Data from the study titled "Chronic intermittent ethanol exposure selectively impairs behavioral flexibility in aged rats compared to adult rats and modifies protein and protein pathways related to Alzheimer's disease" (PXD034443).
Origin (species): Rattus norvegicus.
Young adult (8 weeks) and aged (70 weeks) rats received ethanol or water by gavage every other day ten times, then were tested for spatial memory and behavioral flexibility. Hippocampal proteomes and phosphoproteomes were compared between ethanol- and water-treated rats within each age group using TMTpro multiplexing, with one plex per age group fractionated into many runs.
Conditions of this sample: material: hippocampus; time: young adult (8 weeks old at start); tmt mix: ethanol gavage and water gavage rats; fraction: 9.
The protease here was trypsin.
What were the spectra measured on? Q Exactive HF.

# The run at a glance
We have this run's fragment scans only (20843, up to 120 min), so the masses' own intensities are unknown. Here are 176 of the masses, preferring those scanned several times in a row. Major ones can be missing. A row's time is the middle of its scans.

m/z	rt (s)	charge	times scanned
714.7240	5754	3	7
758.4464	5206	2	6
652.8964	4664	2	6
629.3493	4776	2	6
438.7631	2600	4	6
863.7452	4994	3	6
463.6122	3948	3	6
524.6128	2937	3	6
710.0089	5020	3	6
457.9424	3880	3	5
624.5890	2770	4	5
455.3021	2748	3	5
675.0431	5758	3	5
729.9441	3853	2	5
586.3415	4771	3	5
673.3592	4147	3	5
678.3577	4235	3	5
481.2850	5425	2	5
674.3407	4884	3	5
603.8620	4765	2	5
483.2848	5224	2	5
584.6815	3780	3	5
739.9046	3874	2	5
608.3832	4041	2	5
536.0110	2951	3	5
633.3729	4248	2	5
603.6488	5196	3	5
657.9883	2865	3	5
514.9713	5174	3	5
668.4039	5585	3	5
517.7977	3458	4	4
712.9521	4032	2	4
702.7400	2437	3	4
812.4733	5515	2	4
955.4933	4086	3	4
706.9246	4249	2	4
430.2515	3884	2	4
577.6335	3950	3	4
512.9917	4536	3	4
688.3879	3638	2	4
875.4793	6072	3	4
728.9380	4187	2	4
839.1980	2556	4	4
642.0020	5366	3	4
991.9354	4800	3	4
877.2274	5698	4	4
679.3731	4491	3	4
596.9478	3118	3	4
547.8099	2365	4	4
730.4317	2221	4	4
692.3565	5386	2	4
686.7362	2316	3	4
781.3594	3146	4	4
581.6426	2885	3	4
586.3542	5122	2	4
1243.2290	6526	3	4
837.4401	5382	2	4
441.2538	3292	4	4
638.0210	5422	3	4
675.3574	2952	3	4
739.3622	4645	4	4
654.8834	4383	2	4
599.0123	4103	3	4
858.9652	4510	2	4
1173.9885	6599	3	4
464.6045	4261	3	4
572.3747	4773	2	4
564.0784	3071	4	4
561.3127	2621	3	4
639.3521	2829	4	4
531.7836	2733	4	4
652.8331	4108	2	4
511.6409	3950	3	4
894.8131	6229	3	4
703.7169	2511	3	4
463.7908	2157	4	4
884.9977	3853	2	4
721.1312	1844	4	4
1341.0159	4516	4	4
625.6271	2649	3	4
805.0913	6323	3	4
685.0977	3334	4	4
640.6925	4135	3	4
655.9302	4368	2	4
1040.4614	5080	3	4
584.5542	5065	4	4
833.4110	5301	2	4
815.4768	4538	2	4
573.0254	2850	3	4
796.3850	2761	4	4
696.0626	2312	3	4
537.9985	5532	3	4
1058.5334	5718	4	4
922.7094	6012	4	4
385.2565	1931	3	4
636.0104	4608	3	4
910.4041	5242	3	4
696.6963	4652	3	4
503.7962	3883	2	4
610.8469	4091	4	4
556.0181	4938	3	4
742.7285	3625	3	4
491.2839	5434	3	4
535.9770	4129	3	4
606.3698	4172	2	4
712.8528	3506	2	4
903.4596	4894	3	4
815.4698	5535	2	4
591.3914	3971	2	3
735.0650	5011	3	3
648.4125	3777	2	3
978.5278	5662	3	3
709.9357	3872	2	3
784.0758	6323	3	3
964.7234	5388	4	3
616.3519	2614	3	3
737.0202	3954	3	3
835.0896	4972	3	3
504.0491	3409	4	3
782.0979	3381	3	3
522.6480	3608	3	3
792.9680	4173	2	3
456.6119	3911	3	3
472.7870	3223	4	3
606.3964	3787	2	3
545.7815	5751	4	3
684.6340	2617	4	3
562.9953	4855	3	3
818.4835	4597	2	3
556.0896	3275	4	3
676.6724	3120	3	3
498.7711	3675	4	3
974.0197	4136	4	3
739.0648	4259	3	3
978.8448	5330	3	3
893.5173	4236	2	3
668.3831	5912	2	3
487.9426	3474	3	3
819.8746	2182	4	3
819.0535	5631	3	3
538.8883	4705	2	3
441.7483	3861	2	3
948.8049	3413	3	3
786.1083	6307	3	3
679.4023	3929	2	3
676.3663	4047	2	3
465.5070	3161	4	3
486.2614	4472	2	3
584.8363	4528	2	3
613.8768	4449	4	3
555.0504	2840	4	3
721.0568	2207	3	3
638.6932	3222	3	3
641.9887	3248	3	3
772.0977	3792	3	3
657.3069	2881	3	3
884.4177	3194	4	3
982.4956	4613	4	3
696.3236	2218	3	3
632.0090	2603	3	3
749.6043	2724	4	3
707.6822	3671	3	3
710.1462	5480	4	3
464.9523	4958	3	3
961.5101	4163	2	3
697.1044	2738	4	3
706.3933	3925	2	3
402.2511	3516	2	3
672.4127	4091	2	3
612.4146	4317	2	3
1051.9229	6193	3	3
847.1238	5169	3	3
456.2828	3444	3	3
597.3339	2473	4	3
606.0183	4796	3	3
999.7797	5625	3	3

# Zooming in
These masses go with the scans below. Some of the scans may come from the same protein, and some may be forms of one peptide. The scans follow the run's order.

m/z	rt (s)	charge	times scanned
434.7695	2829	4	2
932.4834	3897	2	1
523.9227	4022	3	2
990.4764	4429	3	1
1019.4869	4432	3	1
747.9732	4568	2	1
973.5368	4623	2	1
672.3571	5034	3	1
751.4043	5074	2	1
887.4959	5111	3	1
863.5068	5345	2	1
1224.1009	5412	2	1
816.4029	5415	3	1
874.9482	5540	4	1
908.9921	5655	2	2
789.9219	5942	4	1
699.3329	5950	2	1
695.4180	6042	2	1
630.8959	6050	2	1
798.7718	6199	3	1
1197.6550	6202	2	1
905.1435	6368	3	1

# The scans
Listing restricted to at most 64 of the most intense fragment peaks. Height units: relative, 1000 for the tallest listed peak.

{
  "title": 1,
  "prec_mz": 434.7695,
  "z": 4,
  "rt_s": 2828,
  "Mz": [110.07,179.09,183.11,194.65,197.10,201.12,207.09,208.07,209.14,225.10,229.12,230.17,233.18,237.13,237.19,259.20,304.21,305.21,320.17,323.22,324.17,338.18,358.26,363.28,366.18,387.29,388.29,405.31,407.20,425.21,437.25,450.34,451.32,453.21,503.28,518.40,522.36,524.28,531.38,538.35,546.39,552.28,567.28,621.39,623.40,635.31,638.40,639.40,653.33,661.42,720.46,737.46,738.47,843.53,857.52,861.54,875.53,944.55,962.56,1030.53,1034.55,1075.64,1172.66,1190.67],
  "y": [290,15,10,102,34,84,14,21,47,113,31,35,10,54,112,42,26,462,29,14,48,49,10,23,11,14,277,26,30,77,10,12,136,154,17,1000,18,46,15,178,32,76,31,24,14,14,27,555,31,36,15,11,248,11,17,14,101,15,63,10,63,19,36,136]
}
Annotation:
451.32	y(1)
538.35	y(2)
639.40	y(3)
738.47	y(4)
875.53	y(5)
962.56	y(6)
1075.64	y(7)
1190.67	y(8)
546.39	b(2)
661.42	b(3)
861.54	b(5)
621.39	y(3)-H2O
720.46	y(4)-H2O
857.52	y(5)-H2O
944.55	y(6)-H2O
1172.66	y(8)-H2O
843.53	b(5)-H2O
405.31	a(1)
518.40	a(2)
183.11	int. LS-H2O
197.10	int. SH-CO
201.12	int. LS
207.09	int. SH-H2O
209.14	int. HV-CO
225.10	int. SH
229.12	int. ID
237.13	int. HV
320.17	int. LSH-H2O
324.17	int. SHV
338.18	int. LSH
425.21	int. SHVT
437.25	int. LSHV
453.21	int. DLSH
110.07	immonium H
305.21	intact tag
Assignment: (tmtpro)-KIDLSHVTSK(tmtpro)
Confidence: 0.95
Close rivals: none found
From: Microtubule-associated protein 2 (Map2, P15146)

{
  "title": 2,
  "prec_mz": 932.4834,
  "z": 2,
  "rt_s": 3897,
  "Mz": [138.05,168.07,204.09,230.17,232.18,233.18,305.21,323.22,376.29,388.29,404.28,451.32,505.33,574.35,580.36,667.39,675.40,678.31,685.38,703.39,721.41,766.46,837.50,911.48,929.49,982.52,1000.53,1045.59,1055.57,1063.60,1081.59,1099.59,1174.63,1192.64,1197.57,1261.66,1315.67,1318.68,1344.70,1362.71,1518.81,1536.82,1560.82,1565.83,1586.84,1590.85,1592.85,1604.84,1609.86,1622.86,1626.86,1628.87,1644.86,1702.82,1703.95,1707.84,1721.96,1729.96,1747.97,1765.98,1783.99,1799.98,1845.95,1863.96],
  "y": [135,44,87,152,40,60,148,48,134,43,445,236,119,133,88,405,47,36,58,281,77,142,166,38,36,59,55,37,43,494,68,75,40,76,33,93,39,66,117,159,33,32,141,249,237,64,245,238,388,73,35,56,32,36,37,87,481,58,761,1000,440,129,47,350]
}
Annotation:
451.32	y(1)
580.36	y(2)
667.39	y(3)
766.46	y(4)
837.50	y(5)
1063.60	y(7)
1192.64	y(8)
404.28	b(1)
505.33	b(2)
1197.57	b(8)
1045.59	y(7)-H2O
1174.63	y(8)-H2O
1261.66	y(9)-H3PO4
1362.71	y(10)-H3PO4
574.35	b(3)-H3PO4
703.39	b(4)-H3PO4
929.49	b(6)-H3PO4
1000.53	b(7)-H3PO4
1099.59	b(8)-H3PO4
1315.67	b(10)-H3PO4
376.29	a(1)
1863.96	parent
305.21	intact tag
Assignment: (tmtpro)-VTS(ph)EPEAVSEK(tmtpro)
Confidence: 0.99
Close rivals: none found
From: Microtubule-associated protein 2 (Map2, P15146)

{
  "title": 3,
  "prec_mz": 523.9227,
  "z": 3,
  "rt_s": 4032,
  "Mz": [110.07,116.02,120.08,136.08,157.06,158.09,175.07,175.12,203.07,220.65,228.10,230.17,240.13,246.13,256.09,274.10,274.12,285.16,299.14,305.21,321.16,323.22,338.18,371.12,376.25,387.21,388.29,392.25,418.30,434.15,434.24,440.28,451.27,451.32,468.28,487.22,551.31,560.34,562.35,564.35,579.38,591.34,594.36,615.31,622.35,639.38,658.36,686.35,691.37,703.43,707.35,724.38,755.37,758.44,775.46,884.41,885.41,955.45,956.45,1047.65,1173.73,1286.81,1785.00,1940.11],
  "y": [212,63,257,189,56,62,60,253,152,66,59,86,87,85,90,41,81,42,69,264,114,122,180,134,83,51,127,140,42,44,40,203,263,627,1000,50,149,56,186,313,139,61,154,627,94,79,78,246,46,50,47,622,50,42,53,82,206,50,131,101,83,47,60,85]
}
Annotation:
175.12	y(1)
338.18	y(2)
451.27	y(3)
564.35	y(4)
724.38	y(5)
884.41	y(6)
955.45	y(7)
468.28	b(1)
615.31	b(2)
686.35	b(3)
158.09	y(1)-NH3
321.16	y(2)-NH3
434.24	y(3)-NH3
707.35	y(5)-NH3
551.31	b(2)-CH4SO
622.35	b(3)-CH4SO
440.28	a(1)
658.36	a(3)
246.13	int. C(cam)L-CO
274.12	int. C(cam)L
387.21	int. C(cam)LL
434.15	int. C(cam)C(cam)L
136.08	immonium Y
305.21	intact tag
Assignment: (tmtpro)-YM(ox)AC(cam)C(cam)LLYR
Confidence: 0.99
Close rivals: none found
From: Tubulin alpha-1A chain (Tuba1a, P68370) (or a close relative)

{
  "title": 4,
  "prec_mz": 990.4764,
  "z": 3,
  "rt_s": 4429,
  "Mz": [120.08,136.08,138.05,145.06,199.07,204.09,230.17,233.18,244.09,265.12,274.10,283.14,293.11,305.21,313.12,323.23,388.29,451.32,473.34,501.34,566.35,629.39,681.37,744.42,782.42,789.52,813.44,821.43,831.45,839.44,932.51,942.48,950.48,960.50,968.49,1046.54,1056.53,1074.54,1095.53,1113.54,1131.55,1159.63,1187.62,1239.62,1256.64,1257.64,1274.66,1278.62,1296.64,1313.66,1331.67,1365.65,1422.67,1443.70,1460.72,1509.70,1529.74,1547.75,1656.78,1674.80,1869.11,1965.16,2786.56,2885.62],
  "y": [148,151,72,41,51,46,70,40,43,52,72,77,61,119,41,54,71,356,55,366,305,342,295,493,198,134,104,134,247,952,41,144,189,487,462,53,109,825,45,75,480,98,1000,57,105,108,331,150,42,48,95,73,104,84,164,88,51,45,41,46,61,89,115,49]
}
Annotation:
451.32	y(1)
566.35	y(2)
681.37	y(3)
782.42	y(4)
839.44	y(5)
968.49	y(6)
1131.55	y(7)
1278.62	y(8)
1365.65	y(9)
1422.67	y(10)
1509.70	y(11)
501.34	b(2)
629.39	b(3)
744.42	b(4)
831.45	b(5)
960.50	b(6)
1074.54	b(7)
1187.62	b(8)
1274.66	b(9)
1331.67	b(10)
1460.72	b(11)
1547.75	b(12)
821.43	y(5)-H2O
950.48	y(6)-H2O
1113.54	y(7)-H2O
813.44	b(5)-H2O
942.48	b(6)-H2O
1056.53	b(7)-H2O
1256.64	b(9)-H2O
1313.66	b(10)-H2O
1443.70	b(11)-NH3
1529.74	b(12)-H2O
473.34	a(2)
1046.54	a(7)
1159.63	a(8)
145.06	int. SG
244.09	int. QD
265.12	int. YE-CO
274.10	int. SGE
293.11	int. YE
120.08	immonium F
136.08	immonium Y
305.21	intact tag
1257.64	b(9)-H2O M+1
Assignment: (tmtpro)-PVQDSENLSGESGSFYEGTDDK(tmtpro)
Confidence: 0.99
Close rivals: none found
From: Microtubule-associated protein 2 (Map2, P15146)

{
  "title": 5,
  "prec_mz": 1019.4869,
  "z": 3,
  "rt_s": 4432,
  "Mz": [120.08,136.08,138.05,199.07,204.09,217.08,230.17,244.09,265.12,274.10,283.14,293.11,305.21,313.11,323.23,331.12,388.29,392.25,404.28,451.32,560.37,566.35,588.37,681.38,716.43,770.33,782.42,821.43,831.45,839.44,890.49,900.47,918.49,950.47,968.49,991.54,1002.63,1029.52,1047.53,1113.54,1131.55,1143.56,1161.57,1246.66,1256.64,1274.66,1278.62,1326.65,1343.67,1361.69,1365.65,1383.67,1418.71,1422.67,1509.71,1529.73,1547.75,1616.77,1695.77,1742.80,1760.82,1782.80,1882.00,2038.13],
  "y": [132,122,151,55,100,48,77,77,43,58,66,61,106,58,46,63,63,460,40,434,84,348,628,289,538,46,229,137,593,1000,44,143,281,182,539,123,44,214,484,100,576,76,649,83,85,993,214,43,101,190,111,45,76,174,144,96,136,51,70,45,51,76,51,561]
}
Relative to scan 4, the neutral mass is about 87.03 Da heavier. Recurring here: that scan's y(4), y(5), y(6), y(7), y(8), y(9), y(10) and y(11). Shifted by that mass: scan 4's b(2) to 588.37 (b(3) here), b(3) to 716.43 (b(4) here), b(4) to 831.45 (b(5) here), b(5) to 918.49 (b(6) here), b(6) to 1047.53 (b(7) here).
Annotation:
451.32	y(1)
566.35	y(2)
681.38	y(3)
782.42	y(4)
839.44	y(5)
968.49	y(6)
1131.55	y(7)
1278.62	y(8)
1365.65	y(9)
1422.67	y(10)
1509.71	y(11)
1695.77	y(13)
1782.80	y(14)
392.25	b(1)
588.37	b(3)
716.43	b(4)
831.45	b(5)
918.49	b(6)
1047.53	b(7)
1161.57	b(8)
1274.66	b(9)
1361.69	b(10)
1418.71	b(11)
1547.75	b(12)
821.43	y(5)-H2O
950.47	y(6)-H2O
1113.54	y(7)-H2O
900.47	b(6)-H2O
1029.52	b(7)-H2O
1143.56	b(8)-H2O
1256.64	b(9)-H2O
1343.67	b(10)-H2O
1529.73	b(12)-H2O
1616.77	b(13)-H2O
1760.82	b(15)-H2O
560.37	a(3)
890.49	a(6)
1246.66	a(9)
199.07	int. SE-H2O
217.08	int. SE
244.09	int. QD
265.12	int. YE-CO
274.10	int. SGE
293.11	int. YE
313.11	int. QDS-H2O
331.12	int. QDS
120.08	immonium F
136.08	immonium Y
305.21	intact tag
Assignment: (tmtpro)-SPVQDSENLSGESGSFYEGTDDK(tmtpro)
Confidence: 0.99
Close rivals: none found
From: Microtubule-associated protein 2 (Map2, P15146)

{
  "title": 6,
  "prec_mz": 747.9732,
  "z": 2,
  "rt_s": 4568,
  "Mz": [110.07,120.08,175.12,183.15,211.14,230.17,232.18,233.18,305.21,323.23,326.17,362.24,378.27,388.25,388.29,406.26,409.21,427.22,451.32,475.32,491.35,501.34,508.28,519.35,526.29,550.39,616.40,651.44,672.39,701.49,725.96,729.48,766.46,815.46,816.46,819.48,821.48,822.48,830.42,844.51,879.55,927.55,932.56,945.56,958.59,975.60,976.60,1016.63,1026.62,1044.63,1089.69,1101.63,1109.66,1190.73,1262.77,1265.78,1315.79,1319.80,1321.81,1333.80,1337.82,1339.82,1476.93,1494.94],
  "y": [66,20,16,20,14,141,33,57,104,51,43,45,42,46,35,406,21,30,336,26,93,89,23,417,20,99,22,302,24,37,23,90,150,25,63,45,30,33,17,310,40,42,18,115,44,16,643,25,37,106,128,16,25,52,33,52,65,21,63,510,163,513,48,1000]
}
Annotation:
451.32	y(1)
550.39	y(2)
651.44	y(3)
766.46	y(4)
879.55	y(5)
976.60	y(6)
1089.69	y(7)
406.26	b(1)
519.35	b(2)
616.40	b(3)
729.48	b(4)
844.51	b(5)
945.56	b(6)
1044.63	b(7)
958.59	y(6)-H2O
501.34	b(2)-H2O
927.55	b(6)-H2O
1026.62	b(7)-H2O
378.27	a(1)
491.35	a(2)
701.49	a(4)
1016.63	a(7)
1494.94	parent
183.15	int. LP-CO
211.14	int. LP
326.17	int. PLD
427.22	int. PLDT
526.29	int. PLDTV
305.21	intact tag
Assignment: (tmtpro)-TLPLDTVK(tmtpro)
Confidence: 0.99
Close rivals: none found
From: Microtubule-associated protein 2 (Map2, P15146)

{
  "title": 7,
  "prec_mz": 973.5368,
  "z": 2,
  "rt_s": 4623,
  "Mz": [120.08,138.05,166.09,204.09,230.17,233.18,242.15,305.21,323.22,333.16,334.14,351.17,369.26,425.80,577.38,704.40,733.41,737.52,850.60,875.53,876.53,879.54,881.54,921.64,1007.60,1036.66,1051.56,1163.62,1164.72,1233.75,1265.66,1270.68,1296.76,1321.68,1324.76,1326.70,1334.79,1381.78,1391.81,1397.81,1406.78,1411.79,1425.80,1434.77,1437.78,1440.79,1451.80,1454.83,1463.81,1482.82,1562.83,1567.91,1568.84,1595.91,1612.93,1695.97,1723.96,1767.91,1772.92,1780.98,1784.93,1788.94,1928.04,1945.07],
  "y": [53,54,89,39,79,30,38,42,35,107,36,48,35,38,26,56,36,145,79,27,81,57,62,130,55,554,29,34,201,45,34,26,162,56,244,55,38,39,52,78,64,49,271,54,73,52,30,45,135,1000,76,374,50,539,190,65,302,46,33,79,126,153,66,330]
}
Annotation:
166.09	y(1)
351.17	y(3)
737.52	b(1)
850.60	b(2)
921.64	b(3)
1036.66	b(4)
1164.72	b(5)
1324.76	b(6)
1425.80	b(7)
1482.82	b(8)
1595.91	b(9)
1723.96	b(10)
1780.98	b(11)
333.16	y(3)-H2O
334.14	y(3)-NH3
704.40	b(7)-H2O++
733.41	b(8)-NH3++
1296.76	a(6)
1397.81	a(7)
1454.83	a(8)
1567.91	a(9)
1695.97	a(10)
242.15	int. LQ
120.08	immonium F
305.21	intact tag
Assignment: (tmtpro)-K(tmtpro)LADQC(cam)TGLQGF
Confidence: 0.99
Close rivals: none found
From: Tubulin alpha-1A chain (Tuba1a, P68370) (or a close relative)

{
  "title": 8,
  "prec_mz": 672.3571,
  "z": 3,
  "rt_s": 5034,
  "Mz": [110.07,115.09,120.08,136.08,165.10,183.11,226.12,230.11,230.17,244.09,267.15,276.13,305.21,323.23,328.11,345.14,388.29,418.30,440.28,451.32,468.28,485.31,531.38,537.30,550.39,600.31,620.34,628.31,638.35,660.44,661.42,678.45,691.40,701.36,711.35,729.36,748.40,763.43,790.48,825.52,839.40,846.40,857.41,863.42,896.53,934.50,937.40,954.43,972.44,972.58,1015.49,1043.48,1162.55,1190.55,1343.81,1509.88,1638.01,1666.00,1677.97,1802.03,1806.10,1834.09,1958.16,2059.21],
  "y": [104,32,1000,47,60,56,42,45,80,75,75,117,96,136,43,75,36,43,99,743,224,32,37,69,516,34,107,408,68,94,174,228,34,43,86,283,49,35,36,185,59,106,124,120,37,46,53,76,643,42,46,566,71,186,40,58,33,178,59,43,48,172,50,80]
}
Annotation:
451.32	y(1)
550.39	y(2)
678.45	y(3)
825.52	y(4)
972.58	y(5)
468.28	b(1)
628.31	b(2)
729.36	b(3)
857.41	b(4)
972.44	b(5)
1043.48	b(6)
1190.55	b(7)
660.44	y(3)-H2O
661.42	y(3)-NH3
711.35	b(3)-H2O
839.40	b(4)-H2O
954.43	b(5)-H2O
440.28	a(1)
600.31	a(2)
701.36	a(3)
1015.49	a(6)
1162.55	a(7)
230.11	int. TQ
244.09	int. QD
276.13	int. FQ
345.14	int. TQD
120.08	immonium F
136.08	immonium Y
305.21	intact tag
Assignment: (tmtpro)-YC(cam)TQDAFFQVK(tmtpro)
Confidence: 0.99
Close rivals: none found
From: Delta(3,5)-Delta(2,4)-dienoyl-CoA isomerase, mitochondrial (Ech1, Q62651)

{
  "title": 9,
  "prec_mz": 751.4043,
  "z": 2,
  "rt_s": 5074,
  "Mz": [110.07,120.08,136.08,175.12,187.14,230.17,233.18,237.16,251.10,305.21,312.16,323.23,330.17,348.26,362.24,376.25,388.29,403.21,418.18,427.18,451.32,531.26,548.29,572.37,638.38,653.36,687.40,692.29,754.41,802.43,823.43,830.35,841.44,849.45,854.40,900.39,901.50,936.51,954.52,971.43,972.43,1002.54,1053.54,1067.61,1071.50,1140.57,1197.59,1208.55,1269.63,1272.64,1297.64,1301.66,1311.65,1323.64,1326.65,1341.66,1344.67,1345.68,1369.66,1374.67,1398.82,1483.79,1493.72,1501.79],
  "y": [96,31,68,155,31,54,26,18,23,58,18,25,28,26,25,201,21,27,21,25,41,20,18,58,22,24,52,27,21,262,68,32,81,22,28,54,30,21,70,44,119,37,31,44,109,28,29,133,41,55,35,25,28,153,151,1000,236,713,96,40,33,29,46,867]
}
Annotation:
175.12	y(1)
548.29	y(4)
849.45	y(7)
1053.54	y(9)
1140.57	y(10)
362.24	b(1)
653.36	b(4)
754.41	b(5)
841.44	b(6)
954.52	b(7)
1067.61	b(8)
418.18	y(3)-NH3
531.26	y(4)-NH3
823.43	b(6)-H2O
936.51	b(7)-H2O
1501.79	parent
120.08	immonium F
305.21	intact tag
Assignment: (tmtpro)-GSGFTSLLMER
Confidence: 0.90
Close rivals: none found
From: Tubulin alpha-1A chain (Tuba1a, P68370) (or a close relative)

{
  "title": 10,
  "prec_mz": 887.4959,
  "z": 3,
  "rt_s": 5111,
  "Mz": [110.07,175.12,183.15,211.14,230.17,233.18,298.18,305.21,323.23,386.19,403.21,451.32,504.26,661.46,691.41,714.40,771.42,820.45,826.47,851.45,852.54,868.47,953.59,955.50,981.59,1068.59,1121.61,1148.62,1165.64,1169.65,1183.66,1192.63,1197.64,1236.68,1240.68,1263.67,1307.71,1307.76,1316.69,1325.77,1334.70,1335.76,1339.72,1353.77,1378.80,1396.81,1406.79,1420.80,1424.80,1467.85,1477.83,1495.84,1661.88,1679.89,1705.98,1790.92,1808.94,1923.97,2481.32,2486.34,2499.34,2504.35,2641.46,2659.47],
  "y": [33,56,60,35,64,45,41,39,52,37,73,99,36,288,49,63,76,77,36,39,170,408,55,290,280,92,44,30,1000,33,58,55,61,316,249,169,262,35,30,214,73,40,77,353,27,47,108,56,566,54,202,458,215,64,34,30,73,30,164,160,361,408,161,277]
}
Annotation:
175.12	y(1)
403.21	y(3)
504.26	y(4)
714.40	y(6)
771.42	y(7)
868.47	y(8)
955.50	y(9)
1068.59	y(10)
1165.64	y(11)
1236.68	y(12)
1307.71	y(13)
1420.80	y(14)
1477.83	y(15)
1679.89	y(16)
1808.94	y(17)
1923.97	y(18)
852.54	b(2)
981.59	b(3)
1183.66	b(4)
1240.68	b(5)
1353.77	b(6)
1424.80	b(7)
1495.84	b(8)
1705.98	b(10)
2486.34	b(18)
386.19	y(3)-NH3
851.45	y(8)-NH3
1148.62	y(11)-NH3
1661.88	y(16)-H2O
1790.92	y(17)-H2O
1335.76	b(6)-H2O
1406.79	b(7)-H2O
1169.65	b(17)-NH3++
953.59	a(3)
1325.77	a(6)
1396.81	a(7)
1467.85	a(8)
183.15	int. PI-CO
211.14	int. PI
298.18	int. PIS
305.21	intact tag
Assignment: (tmtpro)-K(tmtpro)DEW(ox)GLAAPISPGPLTPMR
Confidence: 0.90
Close rivals: none found
From: Microtubule-associated protein 2 (Map2, P15146)

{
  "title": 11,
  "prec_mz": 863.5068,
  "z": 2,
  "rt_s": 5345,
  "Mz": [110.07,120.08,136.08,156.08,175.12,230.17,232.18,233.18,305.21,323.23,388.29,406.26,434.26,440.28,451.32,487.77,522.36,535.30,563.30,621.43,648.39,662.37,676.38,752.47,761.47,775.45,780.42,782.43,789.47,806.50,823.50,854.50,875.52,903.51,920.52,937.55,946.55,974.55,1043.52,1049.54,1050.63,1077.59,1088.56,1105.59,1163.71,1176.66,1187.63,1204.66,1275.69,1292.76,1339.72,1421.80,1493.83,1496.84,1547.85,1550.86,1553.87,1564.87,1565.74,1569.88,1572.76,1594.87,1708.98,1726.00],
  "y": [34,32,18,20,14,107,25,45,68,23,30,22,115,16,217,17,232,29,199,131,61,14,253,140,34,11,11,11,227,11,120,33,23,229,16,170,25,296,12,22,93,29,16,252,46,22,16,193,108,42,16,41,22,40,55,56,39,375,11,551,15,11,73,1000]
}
Annotation:
451.32	y(1)
522.36	y(2)
621.43	y(3)
752.47	y(4)
823.50	y(5)
937.55	y(6)
1050.63	y(7)
1163.71	y(8)
1292.76	y(9)
434.26	b(1)
563.30	b(2)
676.38	b(3)
789.47	b(4)
903.51	b(5)
974.55	b(6)
1105.59	b(7)
1204.66	b(8)
1275.69	b(9)
920.52	y(6)-NH3
1088.56	b(7)-NH3
1187.63	b(8)-NH3
406.26	a(1)
535.30	a(2)
648.39	a(3)
761.47	a(4)
875.52	a(5)
946.55	a(6)
1077.59	a(7)
1176.66	a(8)
854.50	parent-H2O++
1726.00	parent
305.21	intact tag
Assignment: (tmtpro)-EELLNAMVAK(tmtpro)
Confidence: 0.99
Close rivals: none found
From: Coronin-7 (Coro7, O35828)

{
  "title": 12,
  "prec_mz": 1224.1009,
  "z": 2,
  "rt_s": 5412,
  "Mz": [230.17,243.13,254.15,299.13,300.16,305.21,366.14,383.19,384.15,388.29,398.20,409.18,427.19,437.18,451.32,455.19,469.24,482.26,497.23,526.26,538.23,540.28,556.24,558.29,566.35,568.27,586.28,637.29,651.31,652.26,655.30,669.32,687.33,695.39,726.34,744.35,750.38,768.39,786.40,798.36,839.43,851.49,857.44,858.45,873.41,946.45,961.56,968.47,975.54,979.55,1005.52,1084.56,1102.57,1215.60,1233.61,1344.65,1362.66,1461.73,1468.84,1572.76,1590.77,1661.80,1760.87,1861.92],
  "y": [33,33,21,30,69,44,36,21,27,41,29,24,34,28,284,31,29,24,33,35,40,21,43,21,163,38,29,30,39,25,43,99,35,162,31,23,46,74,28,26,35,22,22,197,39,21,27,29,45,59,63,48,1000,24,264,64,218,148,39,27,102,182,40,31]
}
Annotation:
451.32	y(1)
566.35	y(2)
695.39	y(3)
858.45	y(4)
1005.52	y(5)
1102.57	y(6)
1233.61	y(7)
1362.66	y(8)
1461.73	y(9)
1590.77	y(10)
1661.80	y(11)
1760.87	y(12)
1861.92	y(13)
243.13	b(2)
300.16	b(3)
586.28	b(7)
687.33	b(8)
786.40	b(9)
857.44	b(10)
1084.56	y(6)-H2O
1344.65	y(8)-H2O
1572.76	y(10)-H2O
497.23	b(6)-H2O
568.27	b(7)-H2O
669.32	b(8)-H2O
768.39	b(9)-H2O
839.43	b(10)-H2O
968.47	b(11)-H2O
558.29	a(7)
1215.60	parent-NH3++
652.26	int. PFYED
305.21	intact tag
Assignment: LEGAGSATVAEVEMPFYEDK(tmtpro)
Confidence: 0.99
Close rivals: none found
From: Microtubule-associated protein 2 (Map2, P15146)

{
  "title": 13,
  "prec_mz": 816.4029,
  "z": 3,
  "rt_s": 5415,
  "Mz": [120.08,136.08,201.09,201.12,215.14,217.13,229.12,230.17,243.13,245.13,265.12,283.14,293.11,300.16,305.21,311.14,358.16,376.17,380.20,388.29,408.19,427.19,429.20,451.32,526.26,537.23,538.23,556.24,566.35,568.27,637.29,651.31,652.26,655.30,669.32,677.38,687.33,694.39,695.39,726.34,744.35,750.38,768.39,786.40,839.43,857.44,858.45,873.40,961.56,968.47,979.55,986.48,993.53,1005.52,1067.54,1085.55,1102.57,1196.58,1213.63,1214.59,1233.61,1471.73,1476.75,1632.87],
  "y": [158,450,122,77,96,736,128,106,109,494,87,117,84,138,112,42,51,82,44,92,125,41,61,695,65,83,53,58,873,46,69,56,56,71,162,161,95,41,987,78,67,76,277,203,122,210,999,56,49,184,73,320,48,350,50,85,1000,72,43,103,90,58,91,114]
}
The same neutral mass as scan 12, at another charge and at about the same time. The peaks in common include that scan's b(10), y(1), y(2), y(3), y(4), y(5), y(6) and y(7).
Annotation:
451.32	y(1)
566.35	y(2)
695.39	y(3)
858.45	y(4)
1005.52	y(5)
1102.57	y(6)
1233.61	y(7)
243.13	b(2)
300.16	b(3)
687.33	b(8)
786.40	b(9)
857.44	b(10)
986.48	b(11)
1085.55	b(12)
1214.59	b(13)
677.38	y(3)-H2O
568.27	b(7)-H2O
669.32	b(8)-H2O
768.39	b(9)-H2O
839.43	b(10)-H2O
968.47	b(11)-H2O
1067.54	b(12)-H2O
1196.58	b(13)-H2O
215.14	a(2)
201.09	int. AE
201.12	int. TV
217.13	int. PF-CO
229.12	int. EV
245.13	int. PF
265.12	int. YE-CO
283.14	int. FY-CO
293.11	int. YE
311.14	int. FY
358.16	int. EVE
376.17	int. MPF
408.19	int. PFY
429.20	int. AEVE
537.23	int. PFYE
652.26	int. PFYED
120.08	immonium F
136.08	immonium Y
305.21	intact tag
Assignment: LEGAGSATVAEVEMPFYEDK(tmtpro)
Confidence: 0.99
Close rivals: none found
From: Microtubule-associated protein 2 (Map2, P15146)

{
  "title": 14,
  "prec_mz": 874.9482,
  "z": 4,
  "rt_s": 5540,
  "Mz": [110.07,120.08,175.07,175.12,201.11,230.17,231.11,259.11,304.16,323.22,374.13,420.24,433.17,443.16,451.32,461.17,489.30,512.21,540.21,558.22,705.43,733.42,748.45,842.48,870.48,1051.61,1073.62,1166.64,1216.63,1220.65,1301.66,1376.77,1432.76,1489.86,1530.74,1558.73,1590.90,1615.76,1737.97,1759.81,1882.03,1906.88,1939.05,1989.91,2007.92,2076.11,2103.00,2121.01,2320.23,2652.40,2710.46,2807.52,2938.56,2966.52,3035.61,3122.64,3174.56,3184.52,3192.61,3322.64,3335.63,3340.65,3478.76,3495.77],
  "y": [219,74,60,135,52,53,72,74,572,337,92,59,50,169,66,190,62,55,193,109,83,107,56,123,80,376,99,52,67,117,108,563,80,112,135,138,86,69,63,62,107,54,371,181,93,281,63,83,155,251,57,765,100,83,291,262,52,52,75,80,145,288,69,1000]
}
Annotation:
175.12	y(1)
304.16	y(2)
1051.61	y(6)
1166.64	y(7)
1376.77	y(9)
1489.86	y(10)
1590.90	y(11)
1737.97	y(12)
1882.03	y(14)
1939.05	y(15)
2076.11	y(16)
2320.23	y(18)
1558.73	b(11)
1615.76	b(12)
1759.81	b(14)
1906.88	b(15)
2007.92	b(16)
2121.01	b(17)
3322.64	b(25)
1989.91	b(16)-H2O
2103.00	b(17)-H2O
1530.74	a(11)
748.45	int. DTVK(tmtpro)
110.07	immonium H
120.08	immonium F
Assignment: (tmtpro)-Q(-nh3)FDSPMPSPFHGGSFTLPLDTVK(tmtpro)DER
Confidence: 0.35
Close rivals: none found
From: Microtubule-associated protein 2 (Map2, P15146), if the peptide is right

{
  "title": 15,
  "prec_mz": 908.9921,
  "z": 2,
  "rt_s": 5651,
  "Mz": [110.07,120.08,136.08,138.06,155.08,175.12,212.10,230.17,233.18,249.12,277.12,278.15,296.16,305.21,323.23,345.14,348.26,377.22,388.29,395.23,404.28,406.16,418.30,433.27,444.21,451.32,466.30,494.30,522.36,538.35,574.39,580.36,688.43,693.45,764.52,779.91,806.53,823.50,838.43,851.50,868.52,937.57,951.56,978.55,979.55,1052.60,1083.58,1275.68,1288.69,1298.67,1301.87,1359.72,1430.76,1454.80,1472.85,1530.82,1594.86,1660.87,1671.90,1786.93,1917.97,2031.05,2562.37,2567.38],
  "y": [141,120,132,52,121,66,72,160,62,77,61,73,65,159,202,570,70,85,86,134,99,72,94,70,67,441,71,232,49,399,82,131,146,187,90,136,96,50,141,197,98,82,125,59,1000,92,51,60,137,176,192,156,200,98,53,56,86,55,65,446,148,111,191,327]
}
Annotation:
345.14	y(4)
444.21	y(5)
838.43	y(9)
404.28	b(1)
574.39	b(3)
688.43	b(4)
851.50	b(5)
979.55	b(6)
1472.85	b(11)
823.50	a(5)
951.56	a(6)
212.10	int. PGG
278.15	int. PPT-H2O
296.16	int. PPT
395.23	int. PPTV
494.30	int. PPTVV
136.08	immonium Y
305.21	intact tag
Assignment: (tmtpro)-VGINYQPPTVVPGGD
Confidence: 0.99
Close rivals: none found
From: Tubulin alpha-1A chain (Tuba1a, P68370) (or a close relative)

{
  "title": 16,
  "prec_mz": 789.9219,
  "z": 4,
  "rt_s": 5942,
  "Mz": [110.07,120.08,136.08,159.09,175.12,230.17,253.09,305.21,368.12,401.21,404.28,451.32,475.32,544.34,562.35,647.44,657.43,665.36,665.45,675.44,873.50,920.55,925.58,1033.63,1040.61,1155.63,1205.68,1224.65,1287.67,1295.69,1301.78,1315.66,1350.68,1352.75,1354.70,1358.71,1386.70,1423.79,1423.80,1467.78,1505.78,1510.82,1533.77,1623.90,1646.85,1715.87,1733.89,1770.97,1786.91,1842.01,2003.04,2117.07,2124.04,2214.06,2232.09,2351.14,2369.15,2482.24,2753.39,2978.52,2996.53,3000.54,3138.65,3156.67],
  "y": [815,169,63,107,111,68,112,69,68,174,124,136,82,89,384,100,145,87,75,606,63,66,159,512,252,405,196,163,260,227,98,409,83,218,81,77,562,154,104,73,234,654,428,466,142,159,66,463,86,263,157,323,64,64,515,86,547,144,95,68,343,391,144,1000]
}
Annotation:
175.12	y(1)
401.21	y(3)
920.55	y(5)
1033.63	y(6)
1205.68	y(8)
1352.75	y(9)
1423.79	y(10)
1510.82	y(11)
1623.90	y(12)
1770.97	y(13)
1842.01	y(14)
2117.07	y(16)
2232.09	y(17)
2369.15	y(18)
2482.24	y(19)
2753.39	y(22)
404.28	b(1)
475.32	b(2)
562.35	b(3)
675.44	b(4)
925.58	b(6)
1040.61	b(7)
1155.63	b(8)
1315.66	b(9)
1386.70	b(10)
1533.77	b(11)
1646.85	b(12)
1733.89	b(13)
2124.04	b(17)
2351.14	y(18)-H2O
544.34	b(3)-H2O
657.43	b(4)-H2O
1715.87	b(13)-H2O
1786.91	b(14)-H2O
647.44	a(4)
1287.67	a(9)
1358.71	a(10)
1505.78	a(11)
3156.67	parent
253.09	int. HD
368.12	int. HDD
110.07	immonium H
120.08	immonium F
305.21	intact tag
Assignment: (tmtpro)-VASILHDDC(cam)AFLSAFGDLSK(tmtpro)PER
Confidence: 0.99
Close rivals: none found
From: Endoplasmic reticulum resident protein 44 (Erp44, A6KJF6)

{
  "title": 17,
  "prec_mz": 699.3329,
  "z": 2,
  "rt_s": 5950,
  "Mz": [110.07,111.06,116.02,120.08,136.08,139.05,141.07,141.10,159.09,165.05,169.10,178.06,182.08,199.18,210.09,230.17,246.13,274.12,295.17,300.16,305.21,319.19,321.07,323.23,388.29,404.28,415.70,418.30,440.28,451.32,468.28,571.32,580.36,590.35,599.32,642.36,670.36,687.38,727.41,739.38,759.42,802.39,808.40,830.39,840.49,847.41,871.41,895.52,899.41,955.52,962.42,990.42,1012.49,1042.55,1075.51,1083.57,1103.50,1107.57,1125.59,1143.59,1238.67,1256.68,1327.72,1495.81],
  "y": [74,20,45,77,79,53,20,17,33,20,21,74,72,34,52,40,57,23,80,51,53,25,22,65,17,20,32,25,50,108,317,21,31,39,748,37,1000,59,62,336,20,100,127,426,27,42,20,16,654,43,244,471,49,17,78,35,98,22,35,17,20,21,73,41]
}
Annotation:
182.08	y(1)
295.17	y(2)
468.28	b(1)
599.32	b(2)
670.36	b(3)
830.39	b(4)
990.42	b(5)
1103.50	b(6)
440.28	a(1)
571.32	a(2)
642.36	a(3)
802.39	a(4)
962.42	a(5)
1075.51	a(6)
246.13	int. C(cam)L-CO
274.12	int. C(cam)L
321.07	int. C(cam)C(cam)
136.08	immonium Y
305.21	intact tag
Assignment: (tmtpro)-YMAC(cam)C(cam)LLY
Confidence: 0.99
Close rivals: none found
From: Tubulin alpha-1A chain (Tuba1a, P68370) (or a close relative)

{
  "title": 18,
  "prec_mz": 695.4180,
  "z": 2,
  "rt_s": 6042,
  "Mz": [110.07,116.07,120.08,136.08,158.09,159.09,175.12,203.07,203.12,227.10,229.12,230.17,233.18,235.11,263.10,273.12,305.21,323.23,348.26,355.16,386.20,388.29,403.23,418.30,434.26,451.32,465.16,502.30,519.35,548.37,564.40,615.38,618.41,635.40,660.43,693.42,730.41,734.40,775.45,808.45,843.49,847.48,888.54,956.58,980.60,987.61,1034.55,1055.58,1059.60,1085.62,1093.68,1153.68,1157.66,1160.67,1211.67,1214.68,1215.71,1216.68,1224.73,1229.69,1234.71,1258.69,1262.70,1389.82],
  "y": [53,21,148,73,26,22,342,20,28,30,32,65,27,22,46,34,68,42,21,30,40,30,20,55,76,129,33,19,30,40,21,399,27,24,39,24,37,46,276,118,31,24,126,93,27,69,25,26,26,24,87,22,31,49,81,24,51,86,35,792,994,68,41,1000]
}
Annotation:
175.12	y(1)
403.23	y(3)
502.30	y(4)
615.38	y(5)
730.41	y(6)
843.49	y(7)
956.58	y(8)
434.26	b(1)
660.43	b(3)
775.45	b(4)
888.54	b(5)
987.61	b(6)
1215.71	b(8)
158.09	y(1)-NH3
273.12	y(2)-NH3
386.20	y(3)-NH3
519.35	a(2)
1389.82	parent
305.21	intact tag
Assignment: (tmtpro)-EIIDLVLDR
Confidence: 0.99
Close rivals: none found
From: Tubulin alpha-1A chain (Tuba1a, P68370) (or a close relative)

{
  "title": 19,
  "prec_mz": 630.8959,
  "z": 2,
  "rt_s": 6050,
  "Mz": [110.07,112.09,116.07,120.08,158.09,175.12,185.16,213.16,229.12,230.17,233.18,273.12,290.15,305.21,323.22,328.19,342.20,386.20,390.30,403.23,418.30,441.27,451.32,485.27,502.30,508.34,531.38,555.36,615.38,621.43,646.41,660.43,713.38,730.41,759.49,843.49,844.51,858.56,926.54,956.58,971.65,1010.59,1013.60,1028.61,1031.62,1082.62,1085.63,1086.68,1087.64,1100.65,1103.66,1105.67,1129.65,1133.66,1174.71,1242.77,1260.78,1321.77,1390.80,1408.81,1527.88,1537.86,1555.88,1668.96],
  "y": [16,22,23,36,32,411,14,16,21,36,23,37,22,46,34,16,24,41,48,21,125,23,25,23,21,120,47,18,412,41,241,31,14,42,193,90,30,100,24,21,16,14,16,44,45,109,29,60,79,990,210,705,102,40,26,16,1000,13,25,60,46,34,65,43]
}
Compared with scan 18, the neutral mass is about 129.04 Da lighter. Recurring here: scan 18's y(1), y(3), y(4), y(5), y(6) and y(7). Shifted by that mass: scan 18's b(3) to 531.38 (b(2) here), b(4) to 646.41 (b(3) here), b(5) to 759.49 (b(4) here), b(6) to 858.56 (b(5) here), b(8) to 1086.68 (b(7) here).
Annotation:
175.12	y(1)
290.15	y(2)
403.23	y(3)
502.30	y(4)
615.38	y(5)
730.41	y(6)
843.49	y(7)
418.30	b(1)
531.38	b(2)
646.41	b(3)
759.49	b(4)
858.56	b(5)
971.65	b(6)
1086.68	b(7)
158.09	y(1)-NH3
273.12	y(2)-NH3
386.20	y(3)-NH3
485.27	y(4)-NH3
713.38	y(6)-NH3
390.30	a(1)
1260.78	parent
328.19	int. DLV
342.20	int. IDL
441.27	int. IDLV
112.09	immonium R-NH3
305.21	intact tag
Assignment: (tmtpro)-IIDLVLDR
Confidence: 0.99
Close rivals: none found
From: Tubulin alpha-1A chain (Tuba1a, P68370) (or a close relative)

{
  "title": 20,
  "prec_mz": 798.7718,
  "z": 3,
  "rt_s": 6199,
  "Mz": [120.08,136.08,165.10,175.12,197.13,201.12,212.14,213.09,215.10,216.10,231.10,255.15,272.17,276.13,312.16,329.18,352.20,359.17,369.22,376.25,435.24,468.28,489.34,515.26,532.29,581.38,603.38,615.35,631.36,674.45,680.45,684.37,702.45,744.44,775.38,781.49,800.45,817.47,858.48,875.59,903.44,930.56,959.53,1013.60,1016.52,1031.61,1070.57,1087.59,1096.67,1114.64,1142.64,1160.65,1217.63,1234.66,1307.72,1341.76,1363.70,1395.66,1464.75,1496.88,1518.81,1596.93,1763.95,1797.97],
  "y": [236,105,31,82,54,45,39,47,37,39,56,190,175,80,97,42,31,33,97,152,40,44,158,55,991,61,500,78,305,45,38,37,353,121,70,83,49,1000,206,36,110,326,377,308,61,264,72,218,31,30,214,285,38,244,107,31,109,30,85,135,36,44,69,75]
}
Annotation:
175.12	y(1)
272.17	y(2)
435.24	y(3)
532.29	y(4)
631.36	y(5)
744.44	y(6)
858.48	y(7)
959.53	y(8)
1087.59	y(9)
1234.66	y(10)
1363.70	y(11)
1464.75	y(12)
376.25	b(1)
489.34	b(2)
603.38	b(3)
702.45	b(4)
817.47	b(5)
930.56	b(6)
1031.61	b(7)
1160.65	b(8)
1307.72	b(9)
1763.95	b(13)
255.15	y(2)-NH3
515.26	y(4)-NH3
1070.57	y(9)-NH3
1217.63	y(10)-NH3
800.45	b(5)-NH3
1013.60	b(7)-H2O
1142.64	b(8)-H2O
1518.81	b(11)-H2O
674.45	a(4)
197.13	int. VP
213.09	int. TE-H2O
215.10	int. VD
216.10	int. TN
231.10	int. TE
276.13	int. FQ
329.18	int. TNL
120.08	immonium F
136.08	immonium Y
Assignment: (tmtpro)-ALNVDLTEFQTNLVPYPR
Confidence: 0.99
Close rivals: none found
From: Tubulin alpha-1A chain (Tuba1a, P68370) (or a close relative)

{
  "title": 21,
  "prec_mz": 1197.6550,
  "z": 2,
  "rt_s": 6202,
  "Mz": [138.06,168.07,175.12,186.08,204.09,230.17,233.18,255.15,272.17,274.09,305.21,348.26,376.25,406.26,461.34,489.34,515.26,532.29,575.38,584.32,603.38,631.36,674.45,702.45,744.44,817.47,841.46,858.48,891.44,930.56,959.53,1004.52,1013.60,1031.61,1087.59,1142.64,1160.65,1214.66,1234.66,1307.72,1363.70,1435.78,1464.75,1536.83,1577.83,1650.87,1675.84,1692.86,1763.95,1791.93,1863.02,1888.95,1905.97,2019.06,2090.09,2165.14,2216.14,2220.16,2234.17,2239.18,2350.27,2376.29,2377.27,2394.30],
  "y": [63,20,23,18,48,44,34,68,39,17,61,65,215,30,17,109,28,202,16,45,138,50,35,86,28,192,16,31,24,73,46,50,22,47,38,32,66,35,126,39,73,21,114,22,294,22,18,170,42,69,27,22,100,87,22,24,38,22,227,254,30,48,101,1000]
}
Same neutral mass as scan 20, at another charge and at about the same time. Recurring here: scan 20's y(5), y(6), y(7), y(8), y(9), y(10), y(11) and y(12).
Annotation:
175.12	y(1)
272.17	y(2)
532.29	y(4)
631.36	y(5)
744.44	y(6)
858.48	y(7)
959.53	y(8)
1087.59	y(9)
1234.66	y(10)
1363.70	y(11)
1464.75	y(12)
1577.83	y(13)
1692.86	y(14)
1791.93	y(15)
1905.97	y(16)
2019.06	y(17)
376.25	b(1)
489.34	b(2)
603.38	b(3)
702.45	b(4)
817.47	b(5)
930.56	b(6)
1031.61	b(7)
1160.65	b(8)
1307.72	b(9)
1435.78	b(10)
1536.83	b(11)
1650.87	b(12)
1763.95	b(13)
1863.02	b(14)
255.15	y(2)-NH3
515.26	y(4)-NH3
841.46	y(7)-NH3
1675.84	y(14)-NH3
1888.95	y(16)-NH3
1013.60	b(7)-H2O
1142.64	b(8)-H2O
348.26	a(1)
461.34	a(2)
575.38	a(3)
674.45	a(4)
2394.30	parent
305.21	intact tag
Assignment: (tmtpro)-ALNVDLTEFQTNLVPYPR
Confidence: 0.99
Close rivals: none found
From: Tubulin alpha-1A chain (Tuba1a, P68370) (or a close relative)

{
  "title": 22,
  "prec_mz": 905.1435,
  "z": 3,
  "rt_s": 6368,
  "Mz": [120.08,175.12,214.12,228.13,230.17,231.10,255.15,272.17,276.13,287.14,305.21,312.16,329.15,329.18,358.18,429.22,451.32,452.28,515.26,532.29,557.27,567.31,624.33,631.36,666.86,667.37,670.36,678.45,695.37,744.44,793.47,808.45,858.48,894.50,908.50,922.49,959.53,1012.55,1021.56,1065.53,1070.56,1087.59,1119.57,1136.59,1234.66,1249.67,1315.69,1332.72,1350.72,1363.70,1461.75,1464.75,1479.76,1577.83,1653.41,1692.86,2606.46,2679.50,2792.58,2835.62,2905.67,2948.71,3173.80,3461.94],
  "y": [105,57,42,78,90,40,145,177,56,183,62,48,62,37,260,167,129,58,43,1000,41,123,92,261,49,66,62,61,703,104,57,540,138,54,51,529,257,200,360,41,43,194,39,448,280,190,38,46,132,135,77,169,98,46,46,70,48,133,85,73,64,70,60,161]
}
Relative to scan 21, this peptide measures about 319.11 Da heavier. Shared peaks include scan 21's y(7), y(8), y(9), y(10), y(11), y(12), y(13) and y(14). Moved by the same mass: scan 21's b(1) to 695.37 (b(4) here), b(2) to 808.45 (b(5) here), b(3) to 922.49 (b(6) here), b(4) to 1021.56 (b(7) here), b(5) to 1136.59 (b(8) here).
Annotation:
175.12	y(1)
272.17	y(2)
532.29	y(4)
631.36	y(5)
744.44	y(6)
858.48	y(7)
959.53	y(8)
1087.59	y(9)
1234.66	y(10)
1363.70	y(11)
1464.75	y(12)
1577.83	y(13)
1692.86	y(14)
452.28	b(1)
567.31	b(2)
624.33	b(3)
695.37	b(4)
808.45	b(5)
922.49	b(6)
1021.56	b(7)
1136.59	b(8)
1249.67	b(9)
1350.72	b(10)
1479.76	b(11)
255.15	y(2)-NH3
515.26	y(4)-NH3
1070.56	y(9)-NH3
1119.57	b(8)-NH3
1332.72	b(10)-H2O
1461.75	b(11)-H2O
667.37	a(4)
894.50	a(6)
214.12	int. NV
228.13	int. LN
231.10	int. TE
276.13	int. FQ
329.15	int. NVD
329.18	int. TNL
120.08	immonium F
305.21	intact tag
Assignment: (tmtpro)-FDGALNVDLTEFQTNLVPYPR
Confidence: 0.99
Close rivals: none found
From: Tubulin alpha-1A chain (Tuba1a, P68370) (or a close relative)

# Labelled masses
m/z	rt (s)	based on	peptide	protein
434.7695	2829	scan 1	(tmtpro)-KIDLSHVTSK(tmtpro)	Map2
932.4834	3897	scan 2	(tmtpro)-VTS(ph)EPEAVSEK(tmtpro)	Map2
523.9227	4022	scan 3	(tmtpro)-YM(ox)AC(cam)C(cam)LLYR	Tuba1a (or a close relative)
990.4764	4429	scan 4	(tmtpro)-PVQDSENLSGESGSFYEGTDDK(tmtpro)	Map2
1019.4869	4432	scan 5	(tmtpro)-SPVQDSENLSGESGSFYEGTDDK(tmtpro)	Map2
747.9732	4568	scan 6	(tmtpro)-TLPLDTVK(tmtpro)	Map2
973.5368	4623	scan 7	(tmtpro)-K(tmtpro)LADQC(cam)TGLQGF	Tuba1a (or a close relative)
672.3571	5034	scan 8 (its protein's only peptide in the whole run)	(tmtpro)-YC(cam)TQDAFFQVK(tmtpro)	Ech1 (rests on one peptide)
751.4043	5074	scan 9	(tmtpro)-GSGFTSLLMER	Tuba1a (or a close relative)
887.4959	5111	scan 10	(tmtpro)-K(tmtpro)DEW(ox)GLAAPISPGPLTPMR	Map2
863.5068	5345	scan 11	(tmtpro)-EELLNAMVAK(tmtpro)	Coro7
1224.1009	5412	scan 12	LEGAGSATVAEVEMPFYEDK(tmtpro)	Map2
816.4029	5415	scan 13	LEGAGSATVAEVEMPFYEDK(tmtpro)	Map2
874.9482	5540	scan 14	(tmtpro)-Q(-nh3)FDSPMPSPFHGGSFTLPLDTVK(tmtpro)DER (only a guess)	Map2, if the peptide is right
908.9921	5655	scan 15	(tmtpro)-VGINYQPPTVVPGGD	Tuba1a (or a close relative)
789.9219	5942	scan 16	(tmtpro)-VASILHDDC(cam)AFLSAFGDLSK(tmtpro)PER	Erp44
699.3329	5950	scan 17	(tmtpro)-YMAC(cam)C(cam)LLY	Tuba1a (or a close relative)
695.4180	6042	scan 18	(tmtpro)-EIIDLVLDR	Tuba1a (or a close relative)
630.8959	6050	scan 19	(tmtpro)-IIDLVLDR	Tuba1a (or a close relative)
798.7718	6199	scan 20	(tmtpro)-ALNVDLTEFQTNLVPYPR	Tuba1a (or a close relative)
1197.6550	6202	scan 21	(tmtpro)-ALNVDLTEFQTNLVPYPR	Tuba1a (or a close relative)
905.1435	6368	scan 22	(tmtpro)-FDGALNVDLTEFQTNLVPYPR	Tuba1a (or a close relative)

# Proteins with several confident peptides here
- Scans 1, 2, 4, 5, 6, 10, 12 and 13: 7 peptides of Microtubule-associated protein 2 (Map2, P15146). These scans cover residues 275-293, 323-330, 520-530, 547-566, 884-906 and 1732-1741 of its 1861 residues. Scan 14 may belong here too.
- Scans 3, 7, 9, 15, 17, 18, 19, 20, 21 and 22: 9 peptides of Tubulin alpha-1A chain (Tuba1a, P68370). These scans cover residues 113-121, 124-135, 146-156, 244-264, 312-320 and 353-367 of its 451 residues. Each could also come from a close relative.